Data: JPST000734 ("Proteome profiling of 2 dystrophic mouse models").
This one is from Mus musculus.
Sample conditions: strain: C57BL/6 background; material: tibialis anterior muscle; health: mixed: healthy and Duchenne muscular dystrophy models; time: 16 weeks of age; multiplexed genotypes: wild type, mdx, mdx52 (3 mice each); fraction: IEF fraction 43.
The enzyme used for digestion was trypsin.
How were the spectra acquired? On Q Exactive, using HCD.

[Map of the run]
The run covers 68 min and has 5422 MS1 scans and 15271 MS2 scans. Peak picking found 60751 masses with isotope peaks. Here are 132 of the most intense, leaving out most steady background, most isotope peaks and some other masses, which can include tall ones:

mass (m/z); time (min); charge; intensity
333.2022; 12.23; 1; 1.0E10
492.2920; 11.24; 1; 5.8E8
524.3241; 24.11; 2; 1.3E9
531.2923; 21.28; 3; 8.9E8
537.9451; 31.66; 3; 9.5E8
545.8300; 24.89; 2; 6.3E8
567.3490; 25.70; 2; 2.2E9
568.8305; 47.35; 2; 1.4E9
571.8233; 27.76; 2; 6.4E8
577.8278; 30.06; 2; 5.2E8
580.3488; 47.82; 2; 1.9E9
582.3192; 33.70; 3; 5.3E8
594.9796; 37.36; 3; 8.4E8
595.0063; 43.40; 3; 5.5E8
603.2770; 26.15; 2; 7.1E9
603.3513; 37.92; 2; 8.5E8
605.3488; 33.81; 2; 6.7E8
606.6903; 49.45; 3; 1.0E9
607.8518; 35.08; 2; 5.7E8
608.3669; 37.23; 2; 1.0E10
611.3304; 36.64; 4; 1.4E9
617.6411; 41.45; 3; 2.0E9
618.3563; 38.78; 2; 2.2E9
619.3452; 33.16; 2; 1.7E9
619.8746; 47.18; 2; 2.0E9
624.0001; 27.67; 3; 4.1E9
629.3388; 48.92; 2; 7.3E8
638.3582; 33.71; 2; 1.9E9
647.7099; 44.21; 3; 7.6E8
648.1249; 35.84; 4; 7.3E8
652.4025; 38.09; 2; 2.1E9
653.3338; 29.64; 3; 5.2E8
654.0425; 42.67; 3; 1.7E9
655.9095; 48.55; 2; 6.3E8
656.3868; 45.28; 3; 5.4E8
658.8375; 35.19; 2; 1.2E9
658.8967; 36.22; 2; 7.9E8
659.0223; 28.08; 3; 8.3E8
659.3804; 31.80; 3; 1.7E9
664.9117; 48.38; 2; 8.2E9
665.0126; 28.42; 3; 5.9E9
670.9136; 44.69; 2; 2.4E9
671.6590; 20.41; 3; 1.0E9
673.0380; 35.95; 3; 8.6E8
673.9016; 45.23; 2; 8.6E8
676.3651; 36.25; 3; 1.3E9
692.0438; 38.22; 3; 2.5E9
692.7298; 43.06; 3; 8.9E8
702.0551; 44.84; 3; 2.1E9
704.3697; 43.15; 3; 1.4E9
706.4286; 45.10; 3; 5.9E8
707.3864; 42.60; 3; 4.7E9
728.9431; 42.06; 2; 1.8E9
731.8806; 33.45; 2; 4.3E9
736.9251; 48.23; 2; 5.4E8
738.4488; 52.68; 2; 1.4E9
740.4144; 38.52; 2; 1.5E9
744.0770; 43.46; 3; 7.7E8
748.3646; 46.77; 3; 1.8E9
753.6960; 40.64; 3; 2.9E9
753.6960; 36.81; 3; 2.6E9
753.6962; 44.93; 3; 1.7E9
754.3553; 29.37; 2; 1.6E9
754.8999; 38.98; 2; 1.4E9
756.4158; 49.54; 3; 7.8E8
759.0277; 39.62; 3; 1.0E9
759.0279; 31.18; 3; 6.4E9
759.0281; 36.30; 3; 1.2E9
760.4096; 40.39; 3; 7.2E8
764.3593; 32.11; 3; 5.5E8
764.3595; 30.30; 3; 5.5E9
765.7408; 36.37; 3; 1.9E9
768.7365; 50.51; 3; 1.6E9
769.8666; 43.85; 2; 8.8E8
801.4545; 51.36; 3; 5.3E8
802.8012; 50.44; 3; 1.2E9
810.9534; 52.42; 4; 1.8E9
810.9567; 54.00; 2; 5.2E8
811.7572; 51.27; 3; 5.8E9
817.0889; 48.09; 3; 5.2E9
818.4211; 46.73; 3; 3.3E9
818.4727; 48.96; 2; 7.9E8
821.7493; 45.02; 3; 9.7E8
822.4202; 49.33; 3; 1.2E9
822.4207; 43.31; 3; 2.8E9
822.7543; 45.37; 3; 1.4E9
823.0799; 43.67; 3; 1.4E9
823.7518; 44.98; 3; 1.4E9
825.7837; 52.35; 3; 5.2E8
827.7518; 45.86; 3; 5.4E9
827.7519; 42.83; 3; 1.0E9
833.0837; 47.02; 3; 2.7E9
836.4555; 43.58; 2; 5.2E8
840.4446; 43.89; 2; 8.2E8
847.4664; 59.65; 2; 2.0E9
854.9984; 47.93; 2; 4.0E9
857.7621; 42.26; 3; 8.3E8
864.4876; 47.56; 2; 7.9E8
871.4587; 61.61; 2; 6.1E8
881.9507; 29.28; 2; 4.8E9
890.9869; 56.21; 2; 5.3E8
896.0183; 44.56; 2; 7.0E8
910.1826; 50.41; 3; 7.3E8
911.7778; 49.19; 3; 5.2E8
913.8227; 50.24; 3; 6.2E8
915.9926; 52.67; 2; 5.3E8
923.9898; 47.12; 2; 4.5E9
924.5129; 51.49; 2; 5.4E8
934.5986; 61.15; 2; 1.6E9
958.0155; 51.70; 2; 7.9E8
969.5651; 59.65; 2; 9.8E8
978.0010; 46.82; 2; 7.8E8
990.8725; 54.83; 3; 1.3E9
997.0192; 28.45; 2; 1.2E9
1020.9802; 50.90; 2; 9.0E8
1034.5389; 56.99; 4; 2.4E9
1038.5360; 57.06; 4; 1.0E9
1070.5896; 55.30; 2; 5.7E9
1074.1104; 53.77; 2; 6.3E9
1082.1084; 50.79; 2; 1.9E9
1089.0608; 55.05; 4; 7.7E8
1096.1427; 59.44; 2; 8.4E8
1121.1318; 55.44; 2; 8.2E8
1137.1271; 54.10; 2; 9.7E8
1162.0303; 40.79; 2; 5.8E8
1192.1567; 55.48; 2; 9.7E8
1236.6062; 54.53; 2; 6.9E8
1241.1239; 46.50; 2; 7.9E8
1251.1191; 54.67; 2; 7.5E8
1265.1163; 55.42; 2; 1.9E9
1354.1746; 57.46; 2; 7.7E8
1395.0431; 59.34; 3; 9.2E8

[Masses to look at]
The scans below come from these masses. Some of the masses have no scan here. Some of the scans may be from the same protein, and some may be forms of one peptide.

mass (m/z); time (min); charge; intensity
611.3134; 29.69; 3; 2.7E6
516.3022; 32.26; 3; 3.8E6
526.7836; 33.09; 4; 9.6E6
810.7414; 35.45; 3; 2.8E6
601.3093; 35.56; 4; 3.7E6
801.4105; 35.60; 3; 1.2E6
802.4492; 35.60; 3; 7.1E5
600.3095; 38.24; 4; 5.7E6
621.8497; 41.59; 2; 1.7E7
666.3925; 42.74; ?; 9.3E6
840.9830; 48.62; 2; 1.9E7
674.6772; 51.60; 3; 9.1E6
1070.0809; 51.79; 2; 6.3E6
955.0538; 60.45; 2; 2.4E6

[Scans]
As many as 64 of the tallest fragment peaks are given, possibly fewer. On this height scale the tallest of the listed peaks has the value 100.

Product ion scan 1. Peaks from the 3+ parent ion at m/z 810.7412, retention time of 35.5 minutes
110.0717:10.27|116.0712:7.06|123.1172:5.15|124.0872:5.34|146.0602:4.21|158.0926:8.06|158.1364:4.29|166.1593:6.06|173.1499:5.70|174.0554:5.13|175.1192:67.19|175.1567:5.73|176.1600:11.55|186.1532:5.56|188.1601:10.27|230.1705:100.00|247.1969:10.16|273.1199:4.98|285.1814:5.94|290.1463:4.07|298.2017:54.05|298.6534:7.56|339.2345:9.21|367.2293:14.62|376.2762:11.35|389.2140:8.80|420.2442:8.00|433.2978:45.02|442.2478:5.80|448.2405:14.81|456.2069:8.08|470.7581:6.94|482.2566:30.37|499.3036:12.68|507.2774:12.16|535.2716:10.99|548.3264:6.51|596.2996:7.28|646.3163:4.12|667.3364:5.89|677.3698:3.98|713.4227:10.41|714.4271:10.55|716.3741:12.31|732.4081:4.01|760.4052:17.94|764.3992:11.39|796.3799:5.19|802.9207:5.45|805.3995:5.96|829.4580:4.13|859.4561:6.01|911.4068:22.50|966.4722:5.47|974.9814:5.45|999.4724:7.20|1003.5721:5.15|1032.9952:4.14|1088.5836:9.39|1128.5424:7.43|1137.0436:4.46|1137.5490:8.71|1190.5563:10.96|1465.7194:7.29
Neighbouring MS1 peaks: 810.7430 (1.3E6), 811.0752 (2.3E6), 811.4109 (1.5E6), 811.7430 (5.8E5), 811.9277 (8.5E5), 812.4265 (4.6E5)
Call: (tmt)-HDNAEDAW(diox)NLK(tmt)QEVDR [85%]
Source protein: Leucine-rich PPR motif-containing protein, mitochondrial (Lrpprc, Q6PB66)
Fragment matches:
175.1192  y1 +R
290.1463  y2 +D
389.2140  y3 +V
646.3163  y5 +QE
1003.5721  y6 +K(tmt)
760.4052  y10++
974.9814  y14++
367.2293  b1 +(tmt)-H
482.2566  b2 +D
596.2996  b3 +N
298.6534  b3++
667.3364  b4 +A
796.3799  b5 +E
911.4068  b6 +D
456.2069  b6++
1128.5424  b15++
158.0926  y1-NH3
273.1199  y2-NH3
716.3741  y9-NH3++
966.4722  y14-NH3++
339.2345  a1
110.0717  imm(H)
230.1705  intact tag

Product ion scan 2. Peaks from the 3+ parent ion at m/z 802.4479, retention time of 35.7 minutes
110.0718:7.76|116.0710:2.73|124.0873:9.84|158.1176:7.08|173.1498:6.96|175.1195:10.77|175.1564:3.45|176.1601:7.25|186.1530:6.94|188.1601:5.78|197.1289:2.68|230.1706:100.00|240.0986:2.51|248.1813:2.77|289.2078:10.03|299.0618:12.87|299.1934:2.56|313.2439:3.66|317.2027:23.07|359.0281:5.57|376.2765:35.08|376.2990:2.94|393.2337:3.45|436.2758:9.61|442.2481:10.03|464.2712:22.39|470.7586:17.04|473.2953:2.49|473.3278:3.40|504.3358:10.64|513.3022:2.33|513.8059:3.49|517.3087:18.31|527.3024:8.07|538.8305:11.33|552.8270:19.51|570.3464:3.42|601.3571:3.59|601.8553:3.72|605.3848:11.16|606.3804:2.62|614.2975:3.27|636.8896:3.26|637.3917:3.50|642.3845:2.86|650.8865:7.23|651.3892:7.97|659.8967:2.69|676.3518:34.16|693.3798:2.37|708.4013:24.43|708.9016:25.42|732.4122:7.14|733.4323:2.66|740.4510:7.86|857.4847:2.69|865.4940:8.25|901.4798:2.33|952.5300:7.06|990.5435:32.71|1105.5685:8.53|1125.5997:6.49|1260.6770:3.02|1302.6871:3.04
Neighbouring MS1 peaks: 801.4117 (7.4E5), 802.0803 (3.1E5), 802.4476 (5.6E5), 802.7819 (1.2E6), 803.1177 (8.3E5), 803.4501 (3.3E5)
Call: (tmt)-SFPDK(tmt)APVN(deam)GAEQTQK(tmt) [99%]
Source protein: Tight junction protein 1 (Tjp1, P39447)
Fragment matches:
376.2765  y1 +K(tmt)
504.3358  y2 +Q
605.3848  y3 +T
990.5435  y7
1105.5685  y8 +N(deam)
865.4940  y12++
317.2027  b1 +(tmt)-S
464.2712  b2 +F
676.3518  b4 +PD
517.3087  b5++ +K(tmt)
552.8270  b6++ +A
601.3571  b7++ +P
650.8865  b8++ +V
708.4013  b9++ +N(deam)
289.2078  a1
436.2758  a2
197.1289  internal PV
473.2953  internal DK(tmt)
570.3464  internal PDK(tmt)
230.1706  intact tag
601.8553  b7++ M+1
651.3892  b8++ M+1
708.9016  b9++ M+1

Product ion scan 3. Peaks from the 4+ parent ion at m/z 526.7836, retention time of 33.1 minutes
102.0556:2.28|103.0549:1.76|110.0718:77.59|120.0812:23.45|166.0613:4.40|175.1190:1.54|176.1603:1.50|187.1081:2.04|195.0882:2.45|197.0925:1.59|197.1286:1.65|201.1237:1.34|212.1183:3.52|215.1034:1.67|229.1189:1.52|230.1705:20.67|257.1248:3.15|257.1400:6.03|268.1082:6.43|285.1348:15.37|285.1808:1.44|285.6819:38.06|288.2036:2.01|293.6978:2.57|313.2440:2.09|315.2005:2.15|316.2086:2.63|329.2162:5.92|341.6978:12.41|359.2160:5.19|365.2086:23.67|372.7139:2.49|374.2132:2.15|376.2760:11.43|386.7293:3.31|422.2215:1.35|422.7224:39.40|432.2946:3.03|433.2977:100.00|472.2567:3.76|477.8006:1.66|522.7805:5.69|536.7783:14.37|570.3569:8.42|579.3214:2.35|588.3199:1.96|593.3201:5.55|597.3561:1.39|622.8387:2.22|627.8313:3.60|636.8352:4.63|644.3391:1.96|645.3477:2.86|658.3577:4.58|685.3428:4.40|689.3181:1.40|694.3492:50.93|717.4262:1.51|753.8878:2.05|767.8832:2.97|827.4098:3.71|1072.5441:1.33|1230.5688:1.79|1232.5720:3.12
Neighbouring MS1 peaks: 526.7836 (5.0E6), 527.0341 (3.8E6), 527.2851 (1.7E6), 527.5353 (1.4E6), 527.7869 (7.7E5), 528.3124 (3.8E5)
Call: (tmt)-RK(succ)DDVELSDFHGK(tmt) [80%]
Source protein: Pyruvate dehydrogenase phosphatase regulatory subunit, mitochondrial (Pdpr, Q7TSQ8), if the peptide is right
Fragment matches:
376.2760  y1 +K(tmt)
433.2977  y2 +G
570.3569  y3 +H
285.6819  y3++
717.4262  y4 +F
359.2160  y4++
365.2086  b3++ +(tmt)-RK(succ)D
422.7224  b4++ +D
472.2567  b5++ +V
1072.5441  b6 +E
536.7783  b6++
593.3201  b7++ +L
636.8352  b8++ +S
694.3492  b9++ +D
767.8832  b10++ +F
597.3561  b2-NH3
827.4098  b4-NH3
627.8313  b8-H2O++
685.3428  b9-H2O++
187.1081  internal DV-CO
195.0882  internal HG
201.1237  internal LS
215.1034  internal DV
229.1189  internal VE
257.1400  internal FH-CO
285.1348  internal FH
102.0556  imm(E)
110.0718  imm(H)
120.0812  imm(F)
230.1705  intact tag

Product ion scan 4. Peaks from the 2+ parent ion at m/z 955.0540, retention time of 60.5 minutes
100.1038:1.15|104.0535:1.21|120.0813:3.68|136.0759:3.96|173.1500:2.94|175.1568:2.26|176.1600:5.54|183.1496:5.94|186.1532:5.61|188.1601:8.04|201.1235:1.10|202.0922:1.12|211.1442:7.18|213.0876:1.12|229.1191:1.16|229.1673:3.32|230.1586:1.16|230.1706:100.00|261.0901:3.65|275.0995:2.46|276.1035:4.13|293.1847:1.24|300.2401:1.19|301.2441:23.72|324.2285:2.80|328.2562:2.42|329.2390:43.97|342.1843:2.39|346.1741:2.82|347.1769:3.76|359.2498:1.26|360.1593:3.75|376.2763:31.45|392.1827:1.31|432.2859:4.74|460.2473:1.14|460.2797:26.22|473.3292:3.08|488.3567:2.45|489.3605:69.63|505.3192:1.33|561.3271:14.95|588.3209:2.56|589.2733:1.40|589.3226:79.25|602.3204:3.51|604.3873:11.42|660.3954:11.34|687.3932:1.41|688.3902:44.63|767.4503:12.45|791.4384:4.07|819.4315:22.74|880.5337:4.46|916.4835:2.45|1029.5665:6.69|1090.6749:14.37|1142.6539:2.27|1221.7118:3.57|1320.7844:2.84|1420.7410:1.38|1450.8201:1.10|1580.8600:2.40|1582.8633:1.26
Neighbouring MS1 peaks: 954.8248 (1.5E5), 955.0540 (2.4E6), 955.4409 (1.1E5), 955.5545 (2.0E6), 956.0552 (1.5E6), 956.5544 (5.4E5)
Call: (tmt)-VMEVMPLIYDLK(tmt) [99%]
Source protein: Pyruvate dehydrogenase phosphatase regulatory subunit, mitochondrial (Pdpr, Q7TSQ8)
Fragment matches:
376.2763  y1 +K(tmt)
489.3605  y2 +L
604.3873  y3 +D
767.4503  y4 +Y
880.5337  y5 +I
1090.6749  y7 +PL
1221.7118  y8 +M
1320.7844  y9 +V
1580.8600  y11 +ME
329.2390  b1 +(tmt)-V
460.2797  b2 +M
589.3226  b3 +E
688.3902  b4 +V
819.4315  b5 +M
916.4835  b6 +P
1029.5665  b7 +L
1142.6539  b8 +I
1420.7410  b10 +YD
359.2498  y1-NH3
301.2441  a1
432.2859  a2
561.3271  a3
660.3954  a4
791.4384  a5
183.1496  internal PL-CO
201.1235  internal EV-CO
211.1442  internal PL
229.1191  internal EV
261.0901  internal ME
324.2285  internal PLI
342.1843  internal MPL
360.1593  internal MEV
392.1827  internal IYD
602.3204  internal PLIYD
104.0535  imm(M)
136.0759  imm(Y)
230.1706  intact tag

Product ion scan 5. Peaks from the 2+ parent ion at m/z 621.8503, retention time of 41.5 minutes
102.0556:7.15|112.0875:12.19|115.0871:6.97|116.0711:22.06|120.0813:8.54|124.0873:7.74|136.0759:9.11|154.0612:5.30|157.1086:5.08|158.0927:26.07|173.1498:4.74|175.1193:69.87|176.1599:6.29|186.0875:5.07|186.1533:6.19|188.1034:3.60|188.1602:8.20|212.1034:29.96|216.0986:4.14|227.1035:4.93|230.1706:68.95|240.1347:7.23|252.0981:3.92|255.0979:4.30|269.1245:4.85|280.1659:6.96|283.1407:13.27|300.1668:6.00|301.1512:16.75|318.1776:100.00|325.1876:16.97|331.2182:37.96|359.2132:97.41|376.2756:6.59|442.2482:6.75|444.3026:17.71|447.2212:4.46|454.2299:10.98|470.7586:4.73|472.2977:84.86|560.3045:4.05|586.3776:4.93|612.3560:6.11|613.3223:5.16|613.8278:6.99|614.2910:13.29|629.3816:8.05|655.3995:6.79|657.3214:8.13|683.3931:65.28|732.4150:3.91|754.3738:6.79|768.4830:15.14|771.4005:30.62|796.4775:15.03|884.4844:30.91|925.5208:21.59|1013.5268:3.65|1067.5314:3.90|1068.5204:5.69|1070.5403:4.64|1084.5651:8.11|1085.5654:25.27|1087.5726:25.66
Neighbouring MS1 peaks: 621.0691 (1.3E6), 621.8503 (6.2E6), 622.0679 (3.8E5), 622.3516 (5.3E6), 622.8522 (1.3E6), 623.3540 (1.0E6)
Call: (tmt)-ELPNIEE(me)R [90%]
Source protein: Collagen, type VI, alpha 3 (Col6a3, J3QQ16)
Fragment matches:
175.1193  y1 +R
318.1776  y2 +E(me)
447.2212  y3 +E
560.3045  y4 +I
771.4005  y6 +PN
884.4844  y7 +L
359.2132  b1 +(tmt)-E
472.2977  b2 +L
683.3931  b4 +PN
796.4775  b5 +I
925.5208  b6 +E
157.1086  y1-H2O
158.0927  y1-NH3
300.1668  y2-H2O
301.1512  y2-NH3
657.3214  y5-NH3
754.3738  y6-NH3
331.2182  a1
444.3026  a2
655.3995  a4
768.4830  a5
212.1034  internal PN
325.1876  internal LPN
454.2299  internal PNIE
102.0556  imm(E)
112.0875  imm(R-NH3)
230.1706  intact tag

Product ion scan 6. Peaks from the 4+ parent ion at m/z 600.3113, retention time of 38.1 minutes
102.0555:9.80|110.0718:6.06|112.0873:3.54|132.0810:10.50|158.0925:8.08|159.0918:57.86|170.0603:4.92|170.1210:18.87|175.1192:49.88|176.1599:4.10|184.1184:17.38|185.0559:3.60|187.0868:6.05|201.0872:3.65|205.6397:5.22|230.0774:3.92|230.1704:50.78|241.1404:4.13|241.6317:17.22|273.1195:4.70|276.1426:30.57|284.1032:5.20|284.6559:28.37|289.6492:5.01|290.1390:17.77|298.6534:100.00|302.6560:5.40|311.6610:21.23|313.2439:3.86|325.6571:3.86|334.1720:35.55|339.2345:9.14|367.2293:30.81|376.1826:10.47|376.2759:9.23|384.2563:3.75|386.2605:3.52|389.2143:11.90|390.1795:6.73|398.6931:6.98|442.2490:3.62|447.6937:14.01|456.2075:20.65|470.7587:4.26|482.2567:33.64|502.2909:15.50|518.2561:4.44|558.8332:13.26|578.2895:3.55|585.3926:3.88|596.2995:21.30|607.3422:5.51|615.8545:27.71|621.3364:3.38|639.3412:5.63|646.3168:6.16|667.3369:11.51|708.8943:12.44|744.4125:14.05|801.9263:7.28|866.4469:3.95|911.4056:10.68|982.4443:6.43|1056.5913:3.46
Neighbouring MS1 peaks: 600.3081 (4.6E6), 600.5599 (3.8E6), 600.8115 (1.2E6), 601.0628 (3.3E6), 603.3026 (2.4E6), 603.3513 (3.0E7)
Against scan 1, this peptide measures about 31.99 Da lighter. The peaks in common include scan 1's b3, b3++, b4, b6, b6++, y1, y3 and y5. Shifted by that mass, divided by the ion's charge: scan 1's y10++ to 744.4125.
Call: (tmt)-HDNAEDAWNLK(tmt)QEVDR [99%]
Source protein: Leucine-rich PPR motif-containing protein, mitochondrial (Lrpprc, Q6PB66)
Fragment matches:
175.1192  y1 +R
389.2143  y3 +VD
518.2561  y4 +E
646.3168  y5 +Q
502.2909  y6++ +K(tmt)
558.8332  y7++ +L
615.8545  y8++ +N
708.8943  y9++ +W
744.4125  y10++ +A
801.9263  y11++ +D
866.4469  y12++ +E
367.2293  b1 +(tmt)-H
184.1184  b1++
482.2567  b2 +D
241.6317  b2++
596.2995  b3 +N
298.6534  b3++
667.3369  b4 +A
334.1720  b4++
398.6931  b5++ +E
911.4056  b6 +D
456.2075  b6++
982.4443  b7 +A
158.0925  y1-NH3
273.1195  y2-NH3
607.3422  y8-NH3++
578.2895  b3-H2O
289.6492  b3-H2O++
290.1390  b3-NH3++
325.6571  b4-NH3++
390.1795  b5-NH3++
447.6937  b6-NH3++
339.2345  a1
639.3412  a4
201.0872  internal AE
230.0774  internal DN
585.3926  internal NLK(tmt)
102.0555  imm(E)
110.0718  imm(H)
112.0873  imm(R-NH3)
159.0918  imm(W)
230.1704  intact tag

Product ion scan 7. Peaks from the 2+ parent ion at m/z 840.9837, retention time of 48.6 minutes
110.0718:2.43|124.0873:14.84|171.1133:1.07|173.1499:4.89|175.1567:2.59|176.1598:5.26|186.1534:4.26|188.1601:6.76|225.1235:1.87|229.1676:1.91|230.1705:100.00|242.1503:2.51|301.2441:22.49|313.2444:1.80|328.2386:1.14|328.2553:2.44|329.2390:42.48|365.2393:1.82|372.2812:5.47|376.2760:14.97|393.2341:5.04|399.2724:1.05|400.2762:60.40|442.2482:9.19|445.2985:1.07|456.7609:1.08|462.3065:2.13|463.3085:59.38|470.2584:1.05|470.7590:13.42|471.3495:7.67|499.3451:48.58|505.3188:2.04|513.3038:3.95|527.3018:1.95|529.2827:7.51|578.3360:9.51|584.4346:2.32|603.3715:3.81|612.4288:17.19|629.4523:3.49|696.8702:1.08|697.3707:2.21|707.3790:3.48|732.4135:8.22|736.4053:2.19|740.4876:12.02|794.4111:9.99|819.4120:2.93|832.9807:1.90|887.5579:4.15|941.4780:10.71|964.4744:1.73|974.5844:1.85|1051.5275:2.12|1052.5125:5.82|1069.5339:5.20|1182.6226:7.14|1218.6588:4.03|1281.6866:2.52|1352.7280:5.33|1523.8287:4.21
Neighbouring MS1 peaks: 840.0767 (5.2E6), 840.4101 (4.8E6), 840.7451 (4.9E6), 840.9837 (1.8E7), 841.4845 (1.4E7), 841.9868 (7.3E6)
Call: (tmt)-VAVIQFSEDSK(tmt) [99%]
Source protein: Collagen, type VI, alpha 3 (Col6a3, J3QQ16)
Fragment matches:
376.2760  y1 +K(tmt)
463.3085  y2 +S
578.3360  y3 +D
707.3790  y4 +E
794.4111  y5 +S
941.4780  y6 +F
1069.5339  y7 +Q
1182.6226  y8 +I
1281.6866  y9 +V
1352.7280  y10 +A
329.2390  b1 +(tmt)-V
400.2762  b2 +A
499.3451  b3 +V
612.4288  b4 +I
740.4876  b5 +Q
887.5579  b6 +F
974.5844  b7 +S
1218.6588  b9 +ED
445.2985  y2-H2O
1051.5275  y7-H2O
1052.5125  y7-NH3
301.2441  a1
372.2812  a2
471.3495  a3
584.4346  a4
171.1133  internal AV
242.1503  internal IQ
230.1705  intact tag

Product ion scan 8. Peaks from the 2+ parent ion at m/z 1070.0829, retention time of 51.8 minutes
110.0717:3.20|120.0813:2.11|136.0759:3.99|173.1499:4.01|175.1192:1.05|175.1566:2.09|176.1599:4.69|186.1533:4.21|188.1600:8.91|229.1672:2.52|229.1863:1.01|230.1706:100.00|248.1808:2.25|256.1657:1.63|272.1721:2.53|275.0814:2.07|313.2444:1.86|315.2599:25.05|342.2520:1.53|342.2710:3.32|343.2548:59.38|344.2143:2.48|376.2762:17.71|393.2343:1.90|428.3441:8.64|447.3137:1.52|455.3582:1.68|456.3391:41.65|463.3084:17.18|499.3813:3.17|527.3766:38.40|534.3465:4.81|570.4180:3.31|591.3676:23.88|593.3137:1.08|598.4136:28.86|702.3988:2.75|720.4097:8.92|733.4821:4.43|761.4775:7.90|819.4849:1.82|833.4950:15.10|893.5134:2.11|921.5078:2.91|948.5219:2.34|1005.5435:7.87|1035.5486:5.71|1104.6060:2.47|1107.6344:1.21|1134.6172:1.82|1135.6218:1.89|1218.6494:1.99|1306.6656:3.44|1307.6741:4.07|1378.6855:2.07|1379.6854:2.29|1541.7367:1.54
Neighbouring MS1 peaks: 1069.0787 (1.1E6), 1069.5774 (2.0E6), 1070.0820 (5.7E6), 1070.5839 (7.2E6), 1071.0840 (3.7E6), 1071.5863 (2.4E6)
Call: (tmt)-LIAAYC(cam)NVGDIEGASK(tmt) [99%]
Source protein: Leucine-rich PPR motif-containing protein, mitochondrial (Lrpprc, Q6PB66)
Fragment matches:
376.2762  y1 +K(tmt)
463.3084  y2 +S
534.3465  y3 +A
591.3676  y4 +G
720.4097  y5 +E
833.4950  y6 +I
948.5219  y7 +D
1005.5435  y8 +G
1104.6060  y9 +V
1218.6494  y10 +N
1378.6855  y11 +C(cam)
1541.7367  y12 +Y
343.2548  b1 +(tmt)-L
456.3391  b2 +I
527.3766  b3 +A
598.4136  b4 +A
761.4775  b5 +Y
921.5078  b6 +C(cam)
1035.5486  b7 +N
1134.6172  b8 +V
1306.6656  b10 +GD
702.3988  y5-H2O
315.2599  a1
428.3441  a2
499.3813  a3
570.4180  a4
733.4821  a5
893.5134  a6
256.1657  internal IAA
275.0814  internal C(cam)N
136.0759  imm(Y)
230.1706  intact tag
1135.6218  b8 M+1
1307.6741  b10 M+1
1379.6854  y11 M+1

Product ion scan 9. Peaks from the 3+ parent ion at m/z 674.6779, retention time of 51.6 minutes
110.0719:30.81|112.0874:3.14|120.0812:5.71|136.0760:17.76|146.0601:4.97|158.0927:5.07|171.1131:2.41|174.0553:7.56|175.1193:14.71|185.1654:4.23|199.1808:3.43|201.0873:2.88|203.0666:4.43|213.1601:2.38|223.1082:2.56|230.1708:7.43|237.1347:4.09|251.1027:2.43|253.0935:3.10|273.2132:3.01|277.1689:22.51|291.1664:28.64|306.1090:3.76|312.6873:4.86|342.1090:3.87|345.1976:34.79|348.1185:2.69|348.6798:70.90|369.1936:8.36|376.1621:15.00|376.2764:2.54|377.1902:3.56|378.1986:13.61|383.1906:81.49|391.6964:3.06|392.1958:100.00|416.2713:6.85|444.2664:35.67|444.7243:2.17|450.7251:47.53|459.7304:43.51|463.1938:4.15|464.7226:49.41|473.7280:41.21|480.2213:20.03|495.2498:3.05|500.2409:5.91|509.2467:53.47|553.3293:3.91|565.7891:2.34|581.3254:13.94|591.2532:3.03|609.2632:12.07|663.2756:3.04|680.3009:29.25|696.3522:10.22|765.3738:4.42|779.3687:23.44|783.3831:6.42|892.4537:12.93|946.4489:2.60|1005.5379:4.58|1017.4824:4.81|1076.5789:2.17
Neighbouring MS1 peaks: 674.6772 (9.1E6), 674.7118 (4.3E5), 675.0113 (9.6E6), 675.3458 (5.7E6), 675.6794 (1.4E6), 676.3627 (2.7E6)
Call: (tmt)-DVHDSYALLVAESW(diox)R [90%]
Source protein: Synemin (Synm, Q70IV5)
Fragment matches:
175.1193  y1 +R
480.2213  y3 +SW(diox)
609.2632  y4 +E
680.3009  y5 +A
779.3687  y6 +V
892.4537  y7 +L
1005.5379  y8 +L
1076.5789  y9 +A
345.1976  b1 +(tmt)-D
444.2664  b2 +V
581.3254  b3 +H
291.1664  b3++
696.3522  b4 +D
348.6798  b4++
783.3831  b5 +S
392.1958  b5++
946.4489  b6 +Y
473.7280  b6++
1017.4824  b7 +A
509.2467  b7++
565.7891  b8++ +L
158.0927  y1-NH3
376.1621  y2-NH3
463.1938  y3-NH3
591.2532  y4-H2O
663.2756  y5-NH3
765.3738  b5-H2O
383.1906  b5-H2O++
464.7226  b6-H2O++
500.2409  b7-H2O++
416.2713  a2
553.3293  a3
171.1131  internal VA
185.1654  internal LV-CO
201.0873  internal AE
203.0666  internal DS
213.1601  internal LV
223.1082  internal SY-CO
237.1347  internal VH
251.1027  internal SY
253.0935  internal HD
306.1090  internal SW(diox)
110.0719  imm(H)
112.0874  imm(R-NH3)
136.0760  imm(Y)
230.1708  intact tag

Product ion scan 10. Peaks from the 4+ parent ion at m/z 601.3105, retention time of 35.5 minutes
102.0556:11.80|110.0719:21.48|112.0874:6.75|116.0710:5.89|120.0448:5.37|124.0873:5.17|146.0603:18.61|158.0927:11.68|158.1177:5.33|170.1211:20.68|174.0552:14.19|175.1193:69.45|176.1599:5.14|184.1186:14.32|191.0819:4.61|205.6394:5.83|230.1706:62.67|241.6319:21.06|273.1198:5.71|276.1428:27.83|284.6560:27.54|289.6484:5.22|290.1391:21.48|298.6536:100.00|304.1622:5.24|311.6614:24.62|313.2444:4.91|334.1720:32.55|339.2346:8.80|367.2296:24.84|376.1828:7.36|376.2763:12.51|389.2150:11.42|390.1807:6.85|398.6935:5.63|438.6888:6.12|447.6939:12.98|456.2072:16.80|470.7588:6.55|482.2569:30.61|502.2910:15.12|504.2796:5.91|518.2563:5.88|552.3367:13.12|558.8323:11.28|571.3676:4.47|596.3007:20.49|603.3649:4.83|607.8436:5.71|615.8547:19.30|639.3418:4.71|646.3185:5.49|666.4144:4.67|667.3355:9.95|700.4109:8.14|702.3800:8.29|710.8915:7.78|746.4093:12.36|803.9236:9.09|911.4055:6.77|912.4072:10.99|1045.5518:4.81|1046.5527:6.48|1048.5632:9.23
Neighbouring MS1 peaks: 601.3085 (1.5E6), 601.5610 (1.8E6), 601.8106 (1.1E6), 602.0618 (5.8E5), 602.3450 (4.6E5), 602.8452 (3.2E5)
Against scan 6, the neutral mass is about 4.00 Da heavier. Recurring here: that scan's b6++, y1, y3, y4, y5, y6++, y7++ and y8++. Shifted by that mass, divided by the ion's charge: scan 6's y9++ to 710.8915, y10++ to 746.4093, y11++ to 803.9236.
Call: (tmt)-HDNAEDAW(kyn)NLK(tmt)QEVDR [90%]
Source protein: Leucine-rich PPR motif-containing protein, mitochondrial (Lrpprc, Q6PB66)
Fragment matches:
175.1193  y1 +R
389.2150  y3 +VD
518.2563  y4 +E
646.3185  y5 +Q
502.2910  y6++ +K(tmt)
558.8323  y7++ +L
615.8547  y8++ +N
710.8915  y9++ +W(kyn)
746.4093  y10++ +A
803.9236  y11++ +D
367.2296  b1 +(tmt)-H
184.1186  b1++
482.2569  b2 +D
241.6319  b2++
596.3007  b3 +N
298.6536  b3++
667.3355  b4 +A
334.1720  b4++
398.6935  b5++ +E
911.4055  b6 +D
456.2072  b6++
158.0927  y1-NH3
273.1198  y2-NH3
702.3800  y9-NH3++
289.6484  b3-H2O++
290.1391  b3-NH3++
390.1807  b5-NH3++
447.6939  b6-NH3++
339.2346  a1
639.3418  a4
102.0556  imm(E)
110.0719  imm(H)
112.0874  imm(R-NH3)
230.1706  intact tag

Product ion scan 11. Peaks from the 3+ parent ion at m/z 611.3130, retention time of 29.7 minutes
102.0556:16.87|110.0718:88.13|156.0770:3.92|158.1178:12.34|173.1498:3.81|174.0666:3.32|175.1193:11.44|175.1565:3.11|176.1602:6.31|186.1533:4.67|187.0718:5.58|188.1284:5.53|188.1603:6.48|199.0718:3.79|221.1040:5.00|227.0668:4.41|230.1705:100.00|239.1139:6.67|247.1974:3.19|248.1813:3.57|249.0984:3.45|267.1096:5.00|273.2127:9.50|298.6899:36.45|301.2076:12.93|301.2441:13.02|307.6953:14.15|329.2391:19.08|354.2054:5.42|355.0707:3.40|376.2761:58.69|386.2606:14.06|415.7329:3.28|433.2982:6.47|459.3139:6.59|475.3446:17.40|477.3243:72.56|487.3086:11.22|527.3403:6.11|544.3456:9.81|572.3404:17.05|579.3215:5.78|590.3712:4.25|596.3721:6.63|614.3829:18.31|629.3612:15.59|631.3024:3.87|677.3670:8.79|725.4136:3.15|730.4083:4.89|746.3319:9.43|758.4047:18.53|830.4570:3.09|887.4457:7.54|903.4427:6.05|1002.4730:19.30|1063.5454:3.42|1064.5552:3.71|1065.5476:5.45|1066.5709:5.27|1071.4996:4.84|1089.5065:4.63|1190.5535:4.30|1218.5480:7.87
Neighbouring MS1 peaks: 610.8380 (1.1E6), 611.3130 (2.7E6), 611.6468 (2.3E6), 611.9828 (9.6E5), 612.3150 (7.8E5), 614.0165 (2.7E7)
Call: (tmt)-VGWGEEDSEHTK(tmt) [99%]
Source protein: Synemin (Synm, Q70IV5)
Fragment matches:
376.2761  y1 +K(tmt)
477.3243  y2 +T
614.3829  y3 +H
307.6953  y3++
830.4570  y5 +SE
415.7329  y5++
329.2391  b1 +(tmt)-V
386.2606  b2 +G
572.3404  b3 +W
629.3612  b4 +G
758.4047  b5 +E
887.4457  b6 +E
1002.4730  b7 +D
1089.5065  b8 +S
1218.5480  b9 +E
459.3139  y2-H2O
596.3721  y3-H2O
298.6899  y3-H2O++
725.4136  y4-H2O
1071.4996  b8-H2O
301.2441  a1
544.3456  a3
730.4083  a5
1190.5535  a9
187.0718  internal GE
221.1040  internal HT-H2O
239.1139  internal HT
249.0984  internal EH-H2O
267.1096  internal EH
102.0556  imm(E)
110.0718  imm(H)
230.1705  intact tag

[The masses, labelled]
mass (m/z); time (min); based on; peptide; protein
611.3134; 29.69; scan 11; (tmt)-VGWGEEDSEHTK(tmt); Synm
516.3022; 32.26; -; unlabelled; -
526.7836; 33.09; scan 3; (tmt)-RK(succ)DDVELSDFHGK(tmt) (uncertain); Pdpr, if the peptide is right
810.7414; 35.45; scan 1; (tmt)-HDNAEDAW(diox)NLK(tmt)QEVDR; Lrpprc
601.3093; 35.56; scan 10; (tmt)-HDNAEDAW(kyn)NLK(tmt)QEVDR; Lrpprc
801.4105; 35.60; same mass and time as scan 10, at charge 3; (tmt)-HDNAEDAW(kyn)NLK(tmt)QEVDR; Lrpprc
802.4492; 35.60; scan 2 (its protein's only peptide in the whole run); (tmt)-SFPDK(tmt)APVN(deam)GAEQTQK(tmt); Tjp1 (rests on one peptide)
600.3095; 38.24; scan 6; (tmt)-HDNAEDAWNLK(tmt)QEVDR; Lrpprc
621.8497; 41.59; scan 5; (tmt)-ELPNIEE(me)R; Col6a3
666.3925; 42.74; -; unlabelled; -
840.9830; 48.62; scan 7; (tmt)-VAVIQFSEDSK(tmt); Col6a3
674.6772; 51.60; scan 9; (tmt)-DVHDSYALLVAESW(diox)R; Synm
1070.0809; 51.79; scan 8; (tmt)-LIAAYC(cam)NVGDIEGASK(tmt); Lrpprc
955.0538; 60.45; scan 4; (tmt)-VMEVMPLIYDLK(tmt); Pdpr

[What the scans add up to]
- Scans 1, 6, 8 and 10: 2 peptides of Leucine-rich PPR motif-containing protein, mitochondrial (Lrpprc, Q6PB66). These scans cover residues 202-217 and 723-738 of its 1392 residues.
- Scans 5 and 7: 2 peptides of Collagen, type VI, alpha 3 (Col6a3, J3QQ16). These scans cover residues 661-671 and 991-998 of its 2677 residues.
- Scans 9 and 11: 2 peptides of Synemin (Synm, Q70IV5). These scans cover residues 182-196 and 1285-1296 of its 1561 residues.